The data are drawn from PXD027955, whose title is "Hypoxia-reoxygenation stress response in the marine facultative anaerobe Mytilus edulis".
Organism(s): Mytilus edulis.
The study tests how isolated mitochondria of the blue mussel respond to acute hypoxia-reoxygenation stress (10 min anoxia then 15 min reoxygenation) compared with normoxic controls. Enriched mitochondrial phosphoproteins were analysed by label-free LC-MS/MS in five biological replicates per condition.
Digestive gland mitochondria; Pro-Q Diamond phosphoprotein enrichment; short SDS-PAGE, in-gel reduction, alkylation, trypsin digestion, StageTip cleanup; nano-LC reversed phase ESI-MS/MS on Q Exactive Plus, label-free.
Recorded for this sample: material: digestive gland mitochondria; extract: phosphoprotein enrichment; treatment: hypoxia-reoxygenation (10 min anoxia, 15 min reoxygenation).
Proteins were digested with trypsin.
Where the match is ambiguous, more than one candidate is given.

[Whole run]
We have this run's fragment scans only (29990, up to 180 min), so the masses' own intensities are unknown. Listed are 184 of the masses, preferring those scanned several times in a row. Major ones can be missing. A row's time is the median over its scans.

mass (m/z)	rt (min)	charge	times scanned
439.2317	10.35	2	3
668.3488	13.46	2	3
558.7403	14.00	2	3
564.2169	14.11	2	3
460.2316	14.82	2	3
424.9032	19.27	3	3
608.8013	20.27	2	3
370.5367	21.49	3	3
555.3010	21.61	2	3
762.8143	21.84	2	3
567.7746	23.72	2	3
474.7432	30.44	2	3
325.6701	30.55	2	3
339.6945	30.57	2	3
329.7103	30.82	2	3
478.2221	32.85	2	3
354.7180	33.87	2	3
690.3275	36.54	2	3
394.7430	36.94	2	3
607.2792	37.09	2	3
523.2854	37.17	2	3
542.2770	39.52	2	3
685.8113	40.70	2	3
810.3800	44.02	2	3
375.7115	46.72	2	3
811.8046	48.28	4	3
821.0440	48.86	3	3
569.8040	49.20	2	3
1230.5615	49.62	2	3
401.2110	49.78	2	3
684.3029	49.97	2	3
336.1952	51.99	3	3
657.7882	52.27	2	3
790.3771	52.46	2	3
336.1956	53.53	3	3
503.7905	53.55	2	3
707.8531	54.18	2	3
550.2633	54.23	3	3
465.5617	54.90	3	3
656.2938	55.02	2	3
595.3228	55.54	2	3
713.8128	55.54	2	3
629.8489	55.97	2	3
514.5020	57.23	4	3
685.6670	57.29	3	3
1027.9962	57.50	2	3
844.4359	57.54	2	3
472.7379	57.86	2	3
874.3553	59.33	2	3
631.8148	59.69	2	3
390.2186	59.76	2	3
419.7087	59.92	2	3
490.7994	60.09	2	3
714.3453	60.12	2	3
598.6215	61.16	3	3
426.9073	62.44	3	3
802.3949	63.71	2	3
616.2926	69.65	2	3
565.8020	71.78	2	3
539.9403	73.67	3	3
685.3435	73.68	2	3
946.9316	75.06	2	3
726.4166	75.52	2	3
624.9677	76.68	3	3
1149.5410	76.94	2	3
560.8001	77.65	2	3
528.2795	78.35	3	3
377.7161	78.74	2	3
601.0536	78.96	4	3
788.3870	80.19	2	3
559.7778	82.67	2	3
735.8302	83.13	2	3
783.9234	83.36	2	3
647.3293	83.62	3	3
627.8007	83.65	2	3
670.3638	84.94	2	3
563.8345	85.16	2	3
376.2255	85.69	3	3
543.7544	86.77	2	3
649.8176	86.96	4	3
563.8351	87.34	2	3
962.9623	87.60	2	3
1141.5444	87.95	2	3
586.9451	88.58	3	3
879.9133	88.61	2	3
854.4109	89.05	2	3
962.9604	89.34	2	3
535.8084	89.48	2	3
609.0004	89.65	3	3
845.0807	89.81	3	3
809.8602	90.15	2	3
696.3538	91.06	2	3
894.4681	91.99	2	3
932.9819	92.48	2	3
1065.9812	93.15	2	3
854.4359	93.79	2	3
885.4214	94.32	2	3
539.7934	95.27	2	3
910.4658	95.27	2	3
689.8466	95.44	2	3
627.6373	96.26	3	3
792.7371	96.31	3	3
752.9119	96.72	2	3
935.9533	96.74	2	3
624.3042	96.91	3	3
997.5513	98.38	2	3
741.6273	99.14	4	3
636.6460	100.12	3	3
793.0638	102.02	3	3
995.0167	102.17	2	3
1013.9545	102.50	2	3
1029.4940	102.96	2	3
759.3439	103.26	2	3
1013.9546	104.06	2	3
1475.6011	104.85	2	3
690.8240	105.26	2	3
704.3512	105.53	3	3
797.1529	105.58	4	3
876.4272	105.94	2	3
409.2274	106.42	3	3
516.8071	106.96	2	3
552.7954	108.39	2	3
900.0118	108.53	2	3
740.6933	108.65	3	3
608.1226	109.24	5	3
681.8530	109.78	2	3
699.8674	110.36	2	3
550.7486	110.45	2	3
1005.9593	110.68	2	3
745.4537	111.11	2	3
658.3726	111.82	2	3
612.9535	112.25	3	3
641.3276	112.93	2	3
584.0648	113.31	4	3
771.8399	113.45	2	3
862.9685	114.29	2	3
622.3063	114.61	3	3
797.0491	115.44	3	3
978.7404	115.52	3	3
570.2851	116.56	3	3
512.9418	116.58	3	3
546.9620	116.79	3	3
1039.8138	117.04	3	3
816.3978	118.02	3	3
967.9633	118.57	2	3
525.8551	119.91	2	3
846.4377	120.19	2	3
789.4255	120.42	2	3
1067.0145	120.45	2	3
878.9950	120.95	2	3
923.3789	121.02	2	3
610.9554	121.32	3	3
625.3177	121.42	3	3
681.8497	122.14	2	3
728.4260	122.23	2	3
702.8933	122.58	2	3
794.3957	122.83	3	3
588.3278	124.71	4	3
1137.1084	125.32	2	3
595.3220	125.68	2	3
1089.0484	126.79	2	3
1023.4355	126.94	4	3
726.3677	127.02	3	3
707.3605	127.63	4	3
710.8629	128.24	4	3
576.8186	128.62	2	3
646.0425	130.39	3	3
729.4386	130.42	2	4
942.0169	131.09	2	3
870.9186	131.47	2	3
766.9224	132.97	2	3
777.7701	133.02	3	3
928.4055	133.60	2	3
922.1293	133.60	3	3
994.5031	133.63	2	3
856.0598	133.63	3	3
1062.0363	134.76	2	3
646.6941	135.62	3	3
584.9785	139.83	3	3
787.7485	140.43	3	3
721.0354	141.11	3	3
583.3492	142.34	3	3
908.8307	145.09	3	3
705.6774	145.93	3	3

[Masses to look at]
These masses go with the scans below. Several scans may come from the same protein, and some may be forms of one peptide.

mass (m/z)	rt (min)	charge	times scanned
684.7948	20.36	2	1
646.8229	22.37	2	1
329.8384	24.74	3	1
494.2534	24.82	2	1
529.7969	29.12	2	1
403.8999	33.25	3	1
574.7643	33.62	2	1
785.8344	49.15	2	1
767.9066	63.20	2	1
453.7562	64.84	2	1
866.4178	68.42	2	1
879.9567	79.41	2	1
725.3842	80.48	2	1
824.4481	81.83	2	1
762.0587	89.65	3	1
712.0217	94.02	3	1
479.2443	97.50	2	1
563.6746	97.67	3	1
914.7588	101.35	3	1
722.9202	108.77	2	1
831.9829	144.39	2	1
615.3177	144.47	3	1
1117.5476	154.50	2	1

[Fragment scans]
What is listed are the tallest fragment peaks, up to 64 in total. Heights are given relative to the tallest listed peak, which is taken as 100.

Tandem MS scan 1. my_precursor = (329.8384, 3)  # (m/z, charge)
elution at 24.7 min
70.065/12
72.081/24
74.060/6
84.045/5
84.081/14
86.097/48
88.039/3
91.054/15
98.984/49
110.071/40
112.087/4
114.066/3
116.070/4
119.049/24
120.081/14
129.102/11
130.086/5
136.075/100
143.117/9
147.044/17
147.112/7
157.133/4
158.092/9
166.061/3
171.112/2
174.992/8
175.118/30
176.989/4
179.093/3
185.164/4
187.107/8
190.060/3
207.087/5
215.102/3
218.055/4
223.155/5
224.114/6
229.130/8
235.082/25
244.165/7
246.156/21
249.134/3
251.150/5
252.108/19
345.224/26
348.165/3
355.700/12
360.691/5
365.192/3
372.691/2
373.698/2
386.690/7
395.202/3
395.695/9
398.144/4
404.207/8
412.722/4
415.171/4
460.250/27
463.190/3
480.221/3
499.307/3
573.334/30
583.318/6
Leading candidate: YNHLDVAR (almost certain)
Matched peaks: 72.081 -> imm(V), 86.097 -> imm(L/I), 88.039 -> imm(D), 110.071 -> imm(H), 112.087 -> imm(R-17), 136.075 -> imm(Y), 143.117 -> internal-VA-28, 158.092 -> y1-17, 171.112 -> internal-VA, 175.118 -> y1, 187.107 -> internal-DV-28, 215.102 -> internal-DV, 223.155 -> internal-HL-28, 224.114 -> internal-NH-28, 229.130 -> y2-17, 246.156 -> y2, 251.150 -> internal-HL, 252.108 -> internal-NH, 345.224 -> y3, 355.700 -> y6^2, 365.192 -> internal-NHL, 398.144 -> b3-17, 404.207 -> y7-17^2, 412.722 -> y7^2, 415.171 -> b3, 460.250 -> y4, 480.221 -> internal-NHLD, 573.334 -> y5

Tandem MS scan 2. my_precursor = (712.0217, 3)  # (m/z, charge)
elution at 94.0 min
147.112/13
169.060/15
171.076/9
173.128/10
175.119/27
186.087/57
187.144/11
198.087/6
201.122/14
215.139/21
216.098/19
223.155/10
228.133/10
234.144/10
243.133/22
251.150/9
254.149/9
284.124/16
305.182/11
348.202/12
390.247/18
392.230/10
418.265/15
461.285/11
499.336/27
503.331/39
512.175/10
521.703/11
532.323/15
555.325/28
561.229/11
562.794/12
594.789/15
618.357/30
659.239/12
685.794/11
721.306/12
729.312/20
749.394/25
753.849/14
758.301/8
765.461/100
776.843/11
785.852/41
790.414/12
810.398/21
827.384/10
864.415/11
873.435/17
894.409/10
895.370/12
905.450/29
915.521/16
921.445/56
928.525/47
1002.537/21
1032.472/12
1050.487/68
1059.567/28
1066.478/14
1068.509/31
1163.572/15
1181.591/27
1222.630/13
Leading candidate: ANLNTPADNYMYPLHLASK selected as M+1 (almost certain)
Matched peaks: 147.112 -> y1, 169.060 -> b2-17, 186.087 -> b2, 201.122 -> y4-17^2, 234.144 -> y2, 284.124 -> internal-PAD, 305.182 -> y3, 348.202 -> internal-PLH, 418.265 -> y4, 461.285 -> internal-PLHL, 532.323 -> internal-PLHLA, 555.325 -> y5, 561.229 -> internal-PADNY, 765.461 -> y7, 810.398 -> y14^2, 928.525 -> y8, 1059.567 -> y9, 1222.630 -> y10

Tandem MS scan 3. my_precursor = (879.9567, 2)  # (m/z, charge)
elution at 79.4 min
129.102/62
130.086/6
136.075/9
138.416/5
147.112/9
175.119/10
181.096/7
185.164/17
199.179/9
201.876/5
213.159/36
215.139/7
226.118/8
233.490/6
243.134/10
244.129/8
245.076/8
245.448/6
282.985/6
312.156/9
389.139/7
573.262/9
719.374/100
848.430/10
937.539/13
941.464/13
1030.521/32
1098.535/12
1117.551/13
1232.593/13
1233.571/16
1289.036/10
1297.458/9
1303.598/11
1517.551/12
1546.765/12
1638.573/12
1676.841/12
Leading candidate: VLLEADSPVDPMDKTK selected as M+1 (highly likely)
Matched peaks: 129.102 -> y1-18, 130.086 -> y1-17, 147.112 -> y1, 185.164 -> a2, 213.159 -> b2, 215.139 -> internal-LE-28, 243.134 -> internal-LE, 244.129 -> internal-DK, 312.156 -> internal-PVD, 719.374 -> y6, 1030.521 -> y9, 1117.551 -> y10

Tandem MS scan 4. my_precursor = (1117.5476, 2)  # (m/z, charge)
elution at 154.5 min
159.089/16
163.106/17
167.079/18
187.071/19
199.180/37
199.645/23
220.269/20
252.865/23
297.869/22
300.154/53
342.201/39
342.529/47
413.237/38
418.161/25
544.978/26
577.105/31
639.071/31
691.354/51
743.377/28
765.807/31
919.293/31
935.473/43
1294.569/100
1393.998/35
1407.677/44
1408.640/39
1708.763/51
Leading candidate: LIDALDWLDDEMLDQITSK (highly likely)
Matched peaks: 159.089 -> imm(W), 187.071 -> internal-DA, 199.180 -> a2, 300.154 -> internal-IDA, 342.201 -> b3, 413.237 -> b4, 691.354 -> y6, 935.473 -> y8, 1294.569 -> y11, 1407.677 -> y12, 1708.763 -> y14

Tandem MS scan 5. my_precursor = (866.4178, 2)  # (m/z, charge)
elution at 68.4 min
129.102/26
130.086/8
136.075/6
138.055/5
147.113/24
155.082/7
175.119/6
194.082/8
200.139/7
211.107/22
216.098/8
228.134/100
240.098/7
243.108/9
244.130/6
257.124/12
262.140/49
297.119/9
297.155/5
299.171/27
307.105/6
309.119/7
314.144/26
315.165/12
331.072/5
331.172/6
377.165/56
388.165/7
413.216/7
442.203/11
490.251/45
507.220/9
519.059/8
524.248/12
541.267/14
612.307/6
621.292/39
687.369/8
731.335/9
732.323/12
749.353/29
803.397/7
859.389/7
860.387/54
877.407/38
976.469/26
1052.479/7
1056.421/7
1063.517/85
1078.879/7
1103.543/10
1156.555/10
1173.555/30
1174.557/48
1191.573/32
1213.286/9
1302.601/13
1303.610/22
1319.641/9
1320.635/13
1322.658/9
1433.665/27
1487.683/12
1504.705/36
Leading candidate: VQANQQSVQQMIDDK (almost certain)
Matched peaks: 129.102 -> y1-18, 130.086 -> y1-17, 147.113 -> y1, 200.139 -> a2, 211.107 -> b2-17, 216.098 -> internal-QS, 228.134 -> b2, 243.108 -> internal-NQ, 244.130 -> y2-18, 257.124 -> internal-QQ, 262.140 -> y2, 297.155 -> internal-QSV-18, 299.171 -> b3, 314.144 -> internal-QAN, 315.165 -> internal-QSV, 377.165 -> y3, 388.165 -> internal-QQM, 413.216 -> b4, 442.203 -> internal-QANQ, 490.251 -> y4, 524.248 -> b5-17, 541.267 -> b5, 621.292 -> y5, 731.335 -> y6-18, 732.323 -> y6-17, 749.353 -> y6, 859.389 -> y7-18, 860.387 -> y7-17, 877.407 -> y7, 976.469 -> y8, 1063.517 -> y9, 1173.555 -> y10-18, 1174.557 -> y10-17, 1191.573 -> y10, 1302.601 -> y11-17, 1319.641 -> y11, 1320.635 -> y11 iso1, 1433.665 -> y12, 1487.683 -> y13-17, 1504.705 -> y13

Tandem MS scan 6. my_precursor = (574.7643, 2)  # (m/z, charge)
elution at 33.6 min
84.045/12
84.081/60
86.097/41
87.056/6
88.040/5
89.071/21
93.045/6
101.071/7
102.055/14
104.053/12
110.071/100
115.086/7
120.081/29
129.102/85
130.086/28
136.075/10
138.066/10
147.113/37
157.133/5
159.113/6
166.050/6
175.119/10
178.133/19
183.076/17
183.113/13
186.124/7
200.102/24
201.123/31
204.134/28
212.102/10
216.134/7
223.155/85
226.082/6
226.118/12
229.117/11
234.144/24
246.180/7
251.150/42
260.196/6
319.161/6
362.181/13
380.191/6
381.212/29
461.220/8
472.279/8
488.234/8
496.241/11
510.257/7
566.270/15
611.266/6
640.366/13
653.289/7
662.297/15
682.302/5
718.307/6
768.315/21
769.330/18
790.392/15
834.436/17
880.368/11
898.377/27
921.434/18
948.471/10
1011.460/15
Leading candidate: HIESADDFSK (almost certain)
Matched peaks: 84.045 -> imm(E-18), 84.081 -> imm(K-17), 86.097 -> imm(L/I), 88.040 -> imm(D), 102.055 -> imm(E), 110.071 -> imm(H), 120.081 -> imm(F), 129.102 -> y1-18, 130.086 -> y1-17, 147.113 -> y1, 216.134 -> y2-18, 223.155 -> a2, 234.144 -> y2, 251.150 -> b2, 362.181 -> b3-18, 380.191 -> b3, 381.212 -> y3, 496.241 -> y4, 611.266 -> y5, 653.289 -> b6, 682.302 -> y6, 768.315 -> b7, 769.330 -> y7, 880.368 -> y8-18, 898.377 -> y8, 1011.460 -> y9
Probable co-eluting peptide: EVMKDDLDGK, 2+, precursor 575.28. Ions: 204.134 -> y2, 229.117 -> b2, 319.161 -> y3, 662.297 -> y6, 718.307 -> b6, 790.392 -> y7, 921.434 -> y8

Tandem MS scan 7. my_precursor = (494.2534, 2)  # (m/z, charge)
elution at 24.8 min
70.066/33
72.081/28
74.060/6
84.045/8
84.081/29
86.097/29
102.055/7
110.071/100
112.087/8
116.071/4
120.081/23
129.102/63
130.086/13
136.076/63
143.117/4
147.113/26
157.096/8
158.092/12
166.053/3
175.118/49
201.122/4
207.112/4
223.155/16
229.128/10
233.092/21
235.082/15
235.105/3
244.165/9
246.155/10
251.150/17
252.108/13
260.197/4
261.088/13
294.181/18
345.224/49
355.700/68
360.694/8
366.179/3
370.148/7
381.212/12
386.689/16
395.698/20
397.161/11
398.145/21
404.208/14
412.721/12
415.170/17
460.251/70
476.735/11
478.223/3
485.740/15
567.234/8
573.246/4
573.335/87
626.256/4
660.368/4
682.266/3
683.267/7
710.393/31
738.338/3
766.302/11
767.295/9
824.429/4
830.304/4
Same neutral mass as scan 1, in a different charge state and at about the same time. The peaks in common include scan 1's b3, y1, y2, y3, y4, y5, y6^2 and y7^2.
Leading candidate: YNHLDVAR (almost certain)
Matched peaks: 72.081 -> imm(V), 86.097 -> imm(L/I), 110.071 -> imm(H), 112.087 -> imm(R-17), 136.076 -> imm(Y), 158.092 -> y1-17, 175.118 -> y1, 223.155 -> internal-HL-28, 229.128 -> y2-17, 246.155 -> y2, 251.150 -> internal-HL, 252.108 -> internal-NH, 261.088 -> b2-17, 345.224 -> y3, 355.700 -> y6^2, 366.179 -> internal-HLD, 397.161 -> b3-18, 398.145 -> b3-17, 404.208 -> y7-17^2, 412.721 -> y7^2, 415.170 -> b3, 460.251 -> y4, 485.740 -> precursor-17^2, 573.335 -> y5, 626.256 -> b5-17, 710.393 -> y6, 824.429 -> y7

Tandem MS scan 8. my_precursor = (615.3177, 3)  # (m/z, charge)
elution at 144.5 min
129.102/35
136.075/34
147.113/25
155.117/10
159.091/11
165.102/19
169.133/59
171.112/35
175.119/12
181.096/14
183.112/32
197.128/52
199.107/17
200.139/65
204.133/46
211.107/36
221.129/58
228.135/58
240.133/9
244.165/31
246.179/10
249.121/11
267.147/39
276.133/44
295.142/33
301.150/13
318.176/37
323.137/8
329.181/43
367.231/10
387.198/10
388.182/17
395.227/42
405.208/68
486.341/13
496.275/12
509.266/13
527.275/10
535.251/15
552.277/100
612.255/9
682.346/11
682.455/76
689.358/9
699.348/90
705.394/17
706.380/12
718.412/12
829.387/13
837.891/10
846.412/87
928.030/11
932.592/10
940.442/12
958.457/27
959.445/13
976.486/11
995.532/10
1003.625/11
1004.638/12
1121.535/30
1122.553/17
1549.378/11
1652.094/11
Leading candidate: NLTPTPVFQFFFSNGK (almost certain)
Matched peaks: 129.102 -> y1-18, 147.113 -> y1, 169.133 -> internal-PV-28, 171.112 -> internal-TP-28, 181.096 -> internal-TP-18, 197.128 -> internal-PV, 199.107 -> internal-TP, 200.139 -> a2, 204.133 -> y2, 211.107 -> b2-17, 228.135 -> b2, 267.147 -> internal-FF-28, 276.133 -> internal-FQ, 295.142 -> internal-FF, 301.150 -> y3-17, 318.176 -> y3, 329.181 -> b3, 387.198 -> y4-18, 388.182 -> y4-17, 395.227 -> internal-PTPV, 405.208 -> y4, 509.266 -> b5-18, 535.251 -> y5-17, 552.277 -> y5, 699.348 -> y6, 705.394 -> b7-18, 706.380 -> b7-17, 829.387 -> y7-17, 846.412 -> y7, 1121.535 -> y9

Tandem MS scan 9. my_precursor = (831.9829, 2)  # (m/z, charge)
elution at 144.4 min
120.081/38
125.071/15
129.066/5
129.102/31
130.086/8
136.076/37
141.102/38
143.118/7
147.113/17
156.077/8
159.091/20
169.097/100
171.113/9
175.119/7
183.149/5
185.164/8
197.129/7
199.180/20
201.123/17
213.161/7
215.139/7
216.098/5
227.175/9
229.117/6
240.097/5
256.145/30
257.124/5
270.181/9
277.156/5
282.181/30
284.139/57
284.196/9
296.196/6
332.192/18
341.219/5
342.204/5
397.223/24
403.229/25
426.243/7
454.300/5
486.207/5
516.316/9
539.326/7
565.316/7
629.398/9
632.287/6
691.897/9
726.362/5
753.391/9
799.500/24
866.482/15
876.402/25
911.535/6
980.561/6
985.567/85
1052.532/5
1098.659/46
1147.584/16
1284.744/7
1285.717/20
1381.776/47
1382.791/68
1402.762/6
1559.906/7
Leading candidate: PALPWLGEGLLLAGGAK (almost certain)
Matched peaks: 129.066 -> internal-AG, 129.102 -> y1-18, 130.086 -> y1-17, 141.102 -> a2, 143.118 -> internal-LG-28, 147.113 -> y1, 159.091 -> imm(W), 169.097 -> b2, 171.113 -> internal-LG, 199.180 -> internal-LL-28, 201.123 -> y2-17, 227.175 -> internal-LL, 256.145 -> internal-PW-28, 257.124 -> internal-AGGA, 282.181 -> b3, 284.139 -> internal-PW, 284.196 -> internal-GLL, 332.192 -> y4, 397.223 -> internal-LPW, 403.229 -> y5, 516.316 -> y6, 565.316 -> b5, 629.398 -> y7, 799.500 -> y9, 985.567 -> y11, 1098.659 -> y12, 1381.776 -> y14, 1382.791 -> y14 iso1

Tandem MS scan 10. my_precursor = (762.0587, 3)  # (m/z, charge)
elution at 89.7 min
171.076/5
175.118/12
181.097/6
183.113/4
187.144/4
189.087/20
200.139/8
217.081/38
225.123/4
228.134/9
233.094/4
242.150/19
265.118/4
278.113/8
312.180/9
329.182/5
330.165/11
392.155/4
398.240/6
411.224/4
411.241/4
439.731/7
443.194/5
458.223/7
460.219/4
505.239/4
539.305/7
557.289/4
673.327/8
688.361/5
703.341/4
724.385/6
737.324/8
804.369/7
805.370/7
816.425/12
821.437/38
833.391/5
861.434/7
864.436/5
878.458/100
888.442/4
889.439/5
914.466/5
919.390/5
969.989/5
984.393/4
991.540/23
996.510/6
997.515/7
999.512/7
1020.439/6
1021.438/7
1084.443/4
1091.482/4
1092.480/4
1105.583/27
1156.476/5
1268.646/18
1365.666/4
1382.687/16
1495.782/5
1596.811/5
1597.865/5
Leading candidate: SEIQVMTLNYNIGPGQQVHR (almost certain)
Matched peaks: 175.118 -> y1, 189.087 -> a2, 200.139 -> internal-QV-28, 217.081 -> b2, 228.134 -> internal-QV, 233.094 -> internal-MT, 242.150 -> internal-IQ, 278.113 -> internal-NY, 312.180 -> y2, 329.182 -> internal-TLN, 330.165 -> b3, 392.155 -> internal-NYN, 411.224 -> y7^2, 411.241 -> y3, 439.731 -> y8^2, 458.223 -> b4, 460.219 -> internal-QVMT, 505.239 -> internal-LNYN, 539.305 -> y4, 557.289 -> b5, 724.385 -> y6, 821.437 -> y7, 861.434 -> y8-17, 864.436 -> y15^2, 878.458 -> y8, 991.540 -> y9, 1105.583 -> y10, 1268.646 -> y11, 1365.666 -> y12-17, 1382.687 -> y12, 1495.782 -> y13, 1596.811 -> y14
Probable co-eluting peptide: IPSAVGYQPTLATDMGTM(ox)QER, 3+, precursor 761.36. Ions: 688.361 -> b7, 737.324 -> y6, 816.425 -> b8, 1084.443 -> y9

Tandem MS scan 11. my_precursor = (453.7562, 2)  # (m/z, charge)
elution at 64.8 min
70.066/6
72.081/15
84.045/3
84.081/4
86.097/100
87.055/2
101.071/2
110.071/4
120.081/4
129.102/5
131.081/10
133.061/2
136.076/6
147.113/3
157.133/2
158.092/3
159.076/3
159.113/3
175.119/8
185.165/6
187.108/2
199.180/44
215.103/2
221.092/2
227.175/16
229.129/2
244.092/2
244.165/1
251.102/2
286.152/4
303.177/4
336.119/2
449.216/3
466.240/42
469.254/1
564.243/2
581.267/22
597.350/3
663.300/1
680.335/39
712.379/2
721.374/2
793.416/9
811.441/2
Leading candidate: LLVDYGAR (almost certain)
Matched peaks: 72.081 -> imm(V), 86.097 -> imm(L/I), 136.076 -> imm(Y), 158.092 -> y1-17, 175.119 -> y1, 187.108 -> internal-VD-28, 199.180 -> a2, 215.103 -> internal-VD, 221.092 -> internal-YG, 227.175 -> b2, 229.129 -> y2-17, 286.152 -> y3-17, 303.177 -> y3, 336.119 -> internal-DYG, 449.216 -> y4-17, 466.240 -> y4, 564.243 -> y5-17, 581.267 -> y5, 680.335 -> y6, 793.416 -> y7

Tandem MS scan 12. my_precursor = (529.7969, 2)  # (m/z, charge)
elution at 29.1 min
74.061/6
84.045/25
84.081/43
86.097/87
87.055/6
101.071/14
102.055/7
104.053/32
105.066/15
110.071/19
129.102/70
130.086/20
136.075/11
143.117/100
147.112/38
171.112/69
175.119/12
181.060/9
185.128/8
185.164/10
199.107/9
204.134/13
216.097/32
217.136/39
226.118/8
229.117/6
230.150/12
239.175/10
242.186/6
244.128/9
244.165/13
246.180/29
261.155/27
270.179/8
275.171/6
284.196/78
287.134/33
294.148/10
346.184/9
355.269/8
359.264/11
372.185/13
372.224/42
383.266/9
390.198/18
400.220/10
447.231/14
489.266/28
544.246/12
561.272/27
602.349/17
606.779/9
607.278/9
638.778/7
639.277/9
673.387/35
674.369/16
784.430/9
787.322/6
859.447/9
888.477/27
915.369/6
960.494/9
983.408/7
Leading candidate: AVSQAIVENK (almost certain)
Matched peaks: 84.045 -> imm(E-18), 84.081 -> imm(K-17), 86.097 -> imm(L/I), 87.055 -> imm(N), 101.071 -> imm(Q), 102.055 -> imm(E), 129.102 -> y1-18, 130.086 -> y1-17, 143.117 -> a2, 147.112 -> y1, 171.112 -> b2, 230.150 -> a3, 244.128 -> y2-17, 261.155 -> y2, 284.196 -> internal-AIV, 287.134 -> internal-SQA, 372.185 -> y3-18, 390.198 -> y3, 400.220 -> internal-SQAI, 489.266 -> y4, 602.349 -> y5, 673.387 -> y6, 888.477 -> y8

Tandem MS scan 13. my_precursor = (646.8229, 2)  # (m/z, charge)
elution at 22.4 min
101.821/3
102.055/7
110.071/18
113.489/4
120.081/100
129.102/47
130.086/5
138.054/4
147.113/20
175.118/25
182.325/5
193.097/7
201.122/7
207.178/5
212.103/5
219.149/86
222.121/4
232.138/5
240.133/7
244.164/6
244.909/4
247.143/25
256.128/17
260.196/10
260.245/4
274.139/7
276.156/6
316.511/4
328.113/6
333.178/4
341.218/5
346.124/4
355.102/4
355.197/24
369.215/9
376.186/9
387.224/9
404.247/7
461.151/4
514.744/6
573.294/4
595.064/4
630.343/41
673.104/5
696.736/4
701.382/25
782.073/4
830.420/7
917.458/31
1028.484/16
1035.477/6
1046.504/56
Leading candidate: FVESEAPEKEK (almost certain)
Matched peaks: 102.055 -> imm(E), 120.081 -> imm(F), 129.102 -> y1-18, 130.086 -> y1-17, 147.113 -> y1, 219.149 -> a2, 247.143 -> b2, 276.156 -> y2, 328.113 -> internal-ESE-18, 346.124 -> internal-ESE, 355.197 -> internal-PEK, 376.186 -> b3, 387.224 -> y3-17, 404.247 -> y3, 514.744 -> y9-18^2, 573.294 -> y10^2, 630.343 -> y5, 701.382 -> y6, 830.420 -> y7, 917.458 -> y8, 1028.484 -> y9-18, 1046.504 -> y9

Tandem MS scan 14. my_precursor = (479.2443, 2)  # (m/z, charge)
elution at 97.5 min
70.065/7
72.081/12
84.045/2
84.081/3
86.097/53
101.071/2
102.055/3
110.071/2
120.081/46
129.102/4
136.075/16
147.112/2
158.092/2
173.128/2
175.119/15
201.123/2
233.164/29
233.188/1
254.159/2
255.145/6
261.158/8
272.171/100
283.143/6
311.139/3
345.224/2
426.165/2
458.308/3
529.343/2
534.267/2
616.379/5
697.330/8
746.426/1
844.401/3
Leading candidate: LFYFDPR (almost certain)
Matched peaks: 70.065 -> imm(P), 86.097 -> imm(L/I), 120.081 -> imm(F), 136.075 -> imm(Y), 158.092 -> y1-17, 175.119 -> y1, 233.164 -> a2, 254.159 -> y2-18, 255.145 -> y2-17, 261.158 -> b2, 272.171 -> y2, 283.143 -> internal-FY-28, 311.139 -> internal-FY, 426.165 -> internal-YFD, 534.267 -> y4, 697.330 -> y5, 844.401 -> y6

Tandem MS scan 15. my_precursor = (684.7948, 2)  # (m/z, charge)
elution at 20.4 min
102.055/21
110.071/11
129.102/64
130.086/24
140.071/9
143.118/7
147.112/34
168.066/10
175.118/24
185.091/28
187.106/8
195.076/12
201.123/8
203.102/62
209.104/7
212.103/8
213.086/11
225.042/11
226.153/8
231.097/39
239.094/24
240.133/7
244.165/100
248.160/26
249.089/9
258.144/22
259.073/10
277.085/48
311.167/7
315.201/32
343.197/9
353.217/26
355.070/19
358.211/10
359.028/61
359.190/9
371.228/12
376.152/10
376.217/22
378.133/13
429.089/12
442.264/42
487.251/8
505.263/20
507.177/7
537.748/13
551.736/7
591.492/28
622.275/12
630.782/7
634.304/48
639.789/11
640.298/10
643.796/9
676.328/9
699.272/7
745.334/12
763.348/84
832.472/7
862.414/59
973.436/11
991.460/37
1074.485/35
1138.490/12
Leading candidate: TEM(ox)EVEEEQTK (almost certain)
Matched peaks: 102.055 -> imm(E), 129.102 -> y1-18, 130.086 -> y1-17, 147.112 -> y1, 203.102 -> a2, 213.086 -> b2-18, 231.097 -> b2, 248.160 -> y2, 358.211 -> y3-18, 359.190 -> y3-17, 376.152 -> internal-M(ox)EV, 376.217 -> y3, 378.133 -> b3, 487.251 -> y4-18, 505.263 -> y4, 507.177 -> b4, 634.304 -> y5, 745.334 -> y6-18, 763.348 -> y6, 862.414 -> y7, 973.436 -> y8-18, 991.460 -> y8, 1138.490 -> y9

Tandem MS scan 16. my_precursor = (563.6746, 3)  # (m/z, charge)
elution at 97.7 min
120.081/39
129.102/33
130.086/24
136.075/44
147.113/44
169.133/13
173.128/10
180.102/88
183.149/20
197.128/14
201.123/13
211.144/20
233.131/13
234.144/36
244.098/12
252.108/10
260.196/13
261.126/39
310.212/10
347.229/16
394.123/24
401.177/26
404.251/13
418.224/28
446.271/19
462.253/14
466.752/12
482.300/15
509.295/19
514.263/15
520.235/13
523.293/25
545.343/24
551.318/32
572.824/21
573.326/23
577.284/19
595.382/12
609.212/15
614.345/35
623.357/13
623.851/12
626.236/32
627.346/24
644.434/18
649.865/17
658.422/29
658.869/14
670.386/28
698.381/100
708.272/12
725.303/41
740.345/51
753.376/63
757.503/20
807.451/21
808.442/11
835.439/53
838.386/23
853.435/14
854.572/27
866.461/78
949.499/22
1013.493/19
Leading candidate: REDLLAHPLVTALLK (almost certain)
Matched peaks: 129.102 -> y1-18, 130.086 -> y1-17, 147.113 -> y1, 260.196 -> y2, 310.212 -> internal-PLV, 401.177 -> b3, 418.224 -> b7^2, 466.752 -> b8^2, 482.300 -> internal-PLVTA, 514.263 -> b4, 523.293 -> b9^2, 572.824 -> b10^2, 573.326 -> b10^2 iso1, 595.382 -> internal-PLVTAL, 614.345 -> b11-18^2, 623.357 -> b11^2, 627.346 -> b5, 644.434 -> y6, 649.865 -> b12-18^2, 658.869 -> b12^2, 670.386 -> a6, 698.381 -> b6, 807.451 -> a7, 835.439 -> b7, 854.572 -> y8
Probable co-eluting peptide: DNGMHAVIIYDDLSK, 3+, precursor 564.27. Ions: 234.144 -> y2, 347.229 -> y3, 462.253 -> y4, 577.284 -> y5, 626.236 -> b6, 725.303 -> b7, 740.345 -> y6, 838.386 -> b8, 853.435 -> y7

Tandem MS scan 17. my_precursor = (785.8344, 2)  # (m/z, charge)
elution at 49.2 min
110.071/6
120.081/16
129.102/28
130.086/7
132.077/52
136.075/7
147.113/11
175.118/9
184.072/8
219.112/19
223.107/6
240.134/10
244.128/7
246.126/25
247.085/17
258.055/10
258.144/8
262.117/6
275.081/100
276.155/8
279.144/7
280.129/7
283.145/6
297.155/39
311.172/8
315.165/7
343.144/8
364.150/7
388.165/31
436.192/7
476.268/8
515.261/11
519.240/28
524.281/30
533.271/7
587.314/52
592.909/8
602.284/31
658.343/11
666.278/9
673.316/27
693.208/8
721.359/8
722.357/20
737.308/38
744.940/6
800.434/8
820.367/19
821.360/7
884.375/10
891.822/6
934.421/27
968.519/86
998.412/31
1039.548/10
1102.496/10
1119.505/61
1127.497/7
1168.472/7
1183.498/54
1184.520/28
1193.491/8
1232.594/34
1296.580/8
Leading candidate: NC(cam)IGQNFAM(ox)NEEK (almost certain)
Matched peaks: 120.081 -> imm(F), 129.102 -> y1-18, 130.086 -> y1-17, 147.113 -> y1, 247.085 -> a2, 258.055 -> b2-17, 258.144 -> y2-18, 275.081 -> b2, 276.155 -> y2, 388.165 -> b3, 519.240 -> y4, 666.278 -> y5, 673.316 -> y6-64, 737.308 -> y6, 884.375 -> y7, 934.421 -> y8-64, 998.412 -> y8, 1119.505 -> y10-64, 1183.498 -> y10, 1232.594 -> y11-64, 1296.580 -> y11

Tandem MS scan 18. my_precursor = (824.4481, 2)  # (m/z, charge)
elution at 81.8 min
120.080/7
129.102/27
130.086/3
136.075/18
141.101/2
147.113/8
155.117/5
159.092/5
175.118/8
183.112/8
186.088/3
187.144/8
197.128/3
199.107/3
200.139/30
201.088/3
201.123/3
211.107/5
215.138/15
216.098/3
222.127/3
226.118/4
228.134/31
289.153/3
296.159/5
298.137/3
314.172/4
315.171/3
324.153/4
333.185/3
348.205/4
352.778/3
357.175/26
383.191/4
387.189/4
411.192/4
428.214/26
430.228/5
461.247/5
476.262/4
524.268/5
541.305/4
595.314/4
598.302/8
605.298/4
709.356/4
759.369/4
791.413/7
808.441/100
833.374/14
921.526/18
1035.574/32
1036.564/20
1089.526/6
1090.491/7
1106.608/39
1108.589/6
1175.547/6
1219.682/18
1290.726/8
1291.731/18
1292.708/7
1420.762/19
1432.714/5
Leading candidate: NLEALANIPIHQSAR selected as M+1 (highly likely)
Matched peaks: 175.118 -> y1, 186.088 -> internal-AN, 200.139 -> a2, 201.088 -> internal-EA, 211.107 -> b2-17, 216.098 -> internal-QS, 228.134 -> b2, 296.159 -> internal-LEA-18, 314.172 -> internal-LEA, 333.185 -> y3, 348.205 -> internal-PIH, 357.175 -> b3, 411.192 -> b4-17, 428.214 -> b4, 461.247 -> y4, 476.262 -> internal-PIHQ, 524.268 -> b5-17, 541.305 -> b5, 595.314 -> b6-17, 598.302 -> y5, 709.356 -> b7-17, 791.413 -> y7-17, 808.441 -> y7, 921.526 -> y8, 1035.574 -> y9, 1106.608 -> y10, 1219.682 -> y11, 1290.726 -> y12, 1291.731 -> y12 iso1

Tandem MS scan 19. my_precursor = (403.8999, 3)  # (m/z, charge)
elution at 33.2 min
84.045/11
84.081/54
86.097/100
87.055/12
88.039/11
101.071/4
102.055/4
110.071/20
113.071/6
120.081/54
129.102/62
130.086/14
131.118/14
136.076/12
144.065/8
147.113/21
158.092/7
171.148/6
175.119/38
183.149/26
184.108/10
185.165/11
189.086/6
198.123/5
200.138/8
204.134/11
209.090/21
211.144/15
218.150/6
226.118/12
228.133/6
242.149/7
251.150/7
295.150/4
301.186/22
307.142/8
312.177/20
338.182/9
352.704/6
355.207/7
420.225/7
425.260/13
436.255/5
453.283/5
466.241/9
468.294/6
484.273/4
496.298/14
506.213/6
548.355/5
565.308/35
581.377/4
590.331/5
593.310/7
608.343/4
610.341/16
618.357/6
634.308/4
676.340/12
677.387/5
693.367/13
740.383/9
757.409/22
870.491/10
Leading candidate: NKPLFNALHR (almost certain)
Matched peaks: 84.081 -> imm(K-17), 86.097 -> imm(L/I), 87.055 -> a1, 110.071 -> imm(H), 113.071 -> b2-18^2, 120.081 -> imm(F), 158.092 -> y1-17, 175.119 -> y1, 183.149 -> internal-PL-28, 211.144 -> internal-PL, 226.118 -> b2-17, 251.150 -> internal-LH, 295.150 -> y2-17, 312.177 -> y2, 425.260 -> y3, 436.255 -> b4-17, 453.283 -> b4, 484.273 -> y8^2, 496.298 -> y4, 593.310 -> y5-17, 610.341 -> y5, 740.383 -> y6-17, 757.409 -> y6, 870.491 -> y7

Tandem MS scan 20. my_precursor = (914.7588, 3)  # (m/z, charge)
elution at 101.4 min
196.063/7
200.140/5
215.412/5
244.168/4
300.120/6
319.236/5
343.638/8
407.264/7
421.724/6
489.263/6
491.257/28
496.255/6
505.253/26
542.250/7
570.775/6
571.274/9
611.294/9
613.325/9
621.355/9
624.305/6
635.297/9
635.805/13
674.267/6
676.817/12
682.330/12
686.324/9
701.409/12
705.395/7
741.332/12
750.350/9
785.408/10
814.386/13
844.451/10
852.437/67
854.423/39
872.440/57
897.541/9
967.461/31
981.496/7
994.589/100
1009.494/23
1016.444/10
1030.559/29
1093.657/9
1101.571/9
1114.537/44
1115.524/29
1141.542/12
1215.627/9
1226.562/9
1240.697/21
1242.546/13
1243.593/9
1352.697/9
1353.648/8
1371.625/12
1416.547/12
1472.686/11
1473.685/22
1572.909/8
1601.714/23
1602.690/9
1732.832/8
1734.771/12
Leading candidate: VLREDTASHMETEQFDGIAC(cam)YLR selected as M+1 (almost certain)
Matched peaks: 496.255 -> b9-18^2, 505.253 -> b9^2, 570.775 -> b10^2, 571.274 -> b10^2 iso1, 611.294 -> y4, 613.325 -> b5, 635.297 -> b11^2, 676.817 -> b12-18^2, 682.330 -> y5, 686.324 -> y11^2, 741.332 -> b13-18^2, 750.350 -> b13^2, 785.408 -> b7, 844.451 -> a8, 852.437 -> y7, 854.423 -> b8-18, 872.440 -> b8, 967.461 -> y8, 1009.494 -> b9, 1114.537 -> y9, 1371.625 -> y11, 1472.686 -> y12, 1473.685 -> y12 iso1, 1601.714 -> y13

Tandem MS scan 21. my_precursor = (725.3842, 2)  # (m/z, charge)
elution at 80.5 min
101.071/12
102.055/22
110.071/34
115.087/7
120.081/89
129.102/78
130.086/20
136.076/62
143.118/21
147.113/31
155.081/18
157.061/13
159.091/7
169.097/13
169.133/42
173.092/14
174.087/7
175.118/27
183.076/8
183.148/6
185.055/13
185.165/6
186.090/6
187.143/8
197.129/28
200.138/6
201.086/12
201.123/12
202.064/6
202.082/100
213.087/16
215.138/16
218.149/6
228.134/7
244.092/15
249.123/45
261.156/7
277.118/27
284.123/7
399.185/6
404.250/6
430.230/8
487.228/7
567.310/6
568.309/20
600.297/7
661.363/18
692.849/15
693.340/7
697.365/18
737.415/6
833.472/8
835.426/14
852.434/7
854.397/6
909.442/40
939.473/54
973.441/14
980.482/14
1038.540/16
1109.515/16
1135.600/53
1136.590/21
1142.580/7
Leading candidate: SNLPVSDGLYASVK (almost certain)
Matched peaks: 129.102 -> y1-18, 130.086 -> y1-17, 136.076 -> imm(Y), 147.113 -> y1, 174.087 -> a2, 185.055 -> b2-17, 202.082 -> b2, 399.185 -> internal-PVSD, 404.250 -> y4, 567.310 -> y5, 568.309 -> y11^2, 737.415 -> y7, 835.426 -> y8-17, 852.434 -> y8, 939.473 -> y9, 1038.540 -> y10, 1135.600 -> y11

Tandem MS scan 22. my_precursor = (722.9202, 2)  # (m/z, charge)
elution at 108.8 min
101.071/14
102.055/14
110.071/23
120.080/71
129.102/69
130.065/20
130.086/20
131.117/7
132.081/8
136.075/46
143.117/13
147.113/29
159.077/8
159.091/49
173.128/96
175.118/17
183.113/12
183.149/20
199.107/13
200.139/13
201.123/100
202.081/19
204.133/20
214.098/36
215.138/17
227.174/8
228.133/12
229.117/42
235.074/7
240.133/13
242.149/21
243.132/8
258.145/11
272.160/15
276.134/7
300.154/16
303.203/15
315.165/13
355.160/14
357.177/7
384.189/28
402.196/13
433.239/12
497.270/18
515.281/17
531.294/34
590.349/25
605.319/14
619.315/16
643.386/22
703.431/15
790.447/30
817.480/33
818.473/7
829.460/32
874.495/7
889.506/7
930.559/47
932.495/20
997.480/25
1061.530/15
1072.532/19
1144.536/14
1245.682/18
Leading candidate: LSGGSIINLSSIVGK (almost certain)
Matched peaks: 129.102 -> y1-18, 130.086 -> y1-17, 147.113 -> y1, 173.128 -> a2, 183.113 -> b2-18, 201.123 -> b2, 202.081 -> internal-SGG, 204.133 -> y2, 240.133 -> b3-18, 258.145 -> b3, 303.203 -> y3, 315.165 -> b4, 384.189 -> b5-18, 402.196 -> b5, 497.270 -> b6-18, 515.281 -> b6, 590.349 -> y6, 703.431 -> y7, 817.480 -> y8, 930.559 -> y9

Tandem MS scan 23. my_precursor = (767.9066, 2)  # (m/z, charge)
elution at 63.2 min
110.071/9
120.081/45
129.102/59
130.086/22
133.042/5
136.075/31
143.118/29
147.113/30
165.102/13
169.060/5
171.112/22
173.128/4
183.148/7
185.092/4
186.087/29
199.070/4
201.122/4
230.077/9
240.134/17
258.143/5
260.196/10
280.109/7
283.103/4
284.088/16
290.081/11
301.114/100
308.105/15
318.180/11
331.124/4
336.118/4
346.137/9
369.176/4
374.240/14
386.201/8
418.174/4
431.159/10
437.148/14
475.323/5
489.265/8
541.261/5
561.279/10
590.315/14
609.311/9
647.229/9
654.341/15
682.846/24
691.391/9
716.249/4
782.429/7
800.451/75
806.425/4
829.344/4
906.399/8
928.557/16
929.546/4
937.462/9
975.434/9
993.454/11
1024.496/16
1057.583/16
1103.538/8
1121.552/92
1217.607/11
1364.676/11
Leading candidate: AVFC(cam)EKPITDNIK (highly likely)
Matched peaks: 120.081 -> imm(F), 129.102 -> y1-18, 130.086 -> y1-17, 133.042 -> imm(C(cam)), 143.118 -> a2, 147.113 -> y1, 171.112 -> b2, 260.196 -> y2, 318.180 -> b3, 331.124 -> internal-TDN, 374.240 -> y3, 418.174 -> internal-C(cam)EK, 437.148 -> internal-FC(cam)E, 489.265 -> y4, 541.261 -> internal-PITDN, 590.315 -> y5, 609.311 -> y10^2, 654.341 -> internal-PITDNI, 682.846 -> y11^2, 782.429 -> y7-18, 800.451 -> y7, 928.557 -> y8, 1057.583 -> y9, 1217.607 -> y10, 1364.676 -> y11

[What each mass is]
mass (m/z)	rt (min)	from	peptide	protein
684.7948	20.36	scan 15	TEM(ox)EVEEEQTK	Small ribosomal subunit protein mS25 (A0A8S3SXW2)
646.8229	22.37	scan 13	FVESEAPEKEK	Uncharacterized protein (A0A8S3QMV5)
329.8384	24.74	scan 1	YNHLDVAR	TRPA1 (A0A8S3SII9)
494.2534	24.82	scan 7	YNHLDVAR	TRPA1 (A0A8S3SII9)
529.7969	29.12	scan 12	AVSQAIVENK	HSD17B8 (A0A8S3TWR4)
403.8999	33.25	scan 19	NKPLFNALHR	IolG (A0A8S3V0P9)
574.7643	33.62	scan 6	HIESADDFSK	TRPA1 (A0A8S3SII9)
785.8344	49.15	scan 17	NC(cam)IGQNFAM(ox)NEEK	CYP4B1 (A0A8S3RKW4)
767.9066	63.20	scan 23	AVFC(cam)EKPITDNIK	IolG (A0A8S3V0P9)
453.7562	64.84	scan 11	LLVDYGAR	TRPA1 (A0A8S3SII9)
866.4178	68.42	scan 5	VQANQQSVQQMIDDK	2-hydroxyacyl-CoA lyase 1 (A0A8S3S7V4)
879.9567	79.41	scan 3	VLLEADSPVDPMDKTK selected as M+1	TRPA1 (A0A8S3SII9)
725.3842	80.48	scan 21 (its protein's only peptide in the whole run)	SNLPVSDGLYASVK	SHC1 (A0A8S3VSM9) (rests on one peptide)
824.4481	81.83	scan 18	NLEALANIPIHQSAR selected as M+1	TRPA1 (A0A8S3SII9)
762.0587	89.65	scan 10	SEIQVMTLNYNIGPGQQVHR	Small ribosomal subunit protein mS25 (A0A8S3SXW2)
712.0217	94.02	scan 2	ANLNTPADNYMYPLHLASK selected as M+1	TRPA1 (A0A8S3SII9)
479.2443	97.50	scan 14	LFYFDPR	Fatty acyl-CoA reductase (A0A8S3T3I4)
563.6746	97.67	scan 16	REDLLAHPLVTALLK	TRPA1 (A0A8S3SII9)
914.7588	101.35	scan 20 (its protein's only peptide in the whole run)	VLREDTASHMETEQFDGIAC(cam)YLR selected as M+1	Uncharacterized protein (A0A8S3TJ10) (rests on one peptide)
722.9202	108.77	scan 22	LSGGSIINLSSIVGK	HSD17B8 (A0A8S3TWR4)
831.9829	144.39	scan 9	PALPWLGEGLLLAGGAK	CYP4B1 (A0A8S3RKW4)
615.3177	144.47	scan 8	NLTPTPVFQFFFSNGK	Small ribosomal subunit protein mS25 (A0A8S3SXW2)
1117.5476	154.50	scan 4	LIDALDWLDDEMLDQITSK	Fatty acyl-CoA reductase (A0A8S3T3I4)

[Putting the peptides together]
- Scans 1, 2, 3, 6, 7, 11, 16 and 18: 7 peptides of TRPA1 (MEDL_34026, A0A8S3SII9). These scans cover residues 125-139, 179-186, 243-252, 406-424, 433-440, 665-680 and 855-869 of its 1102 residues.
- Scans 4 and 14: 2 peptides of Fatty acyl-CoA reductase (MEDL_39053, A0A8S3T3I4). These scans cover residues 198-216 and 441-447 of its 536 residues.
- Scans 8, 10 and 15: 3 peptides of Small ribosomal subunit protein mS25 (MEDL_35000, A0A8S3SXW2). These scans cover residues 23-42, 69-84 and 109-119 of its 165 residues.
- Scans 9 and 17: 2 peptides of CYP4B1 (MEDL_21671, A0A8S3RKW4). These scans cover residues 362-374 and 487-503 of its 904 residues.
- Scans 12 and 22: 2 peptides of HSD17B8 (MEDL_48313, A0A8S3TWR4). These scans cover residues 124-148 of its 151 residues.
- Scans 19 and 23: 2 peptides of IolG (MEDL_61643, A0A8S3V0P9). These scans cover residues 72-84 and 97-106 of its 406 residues.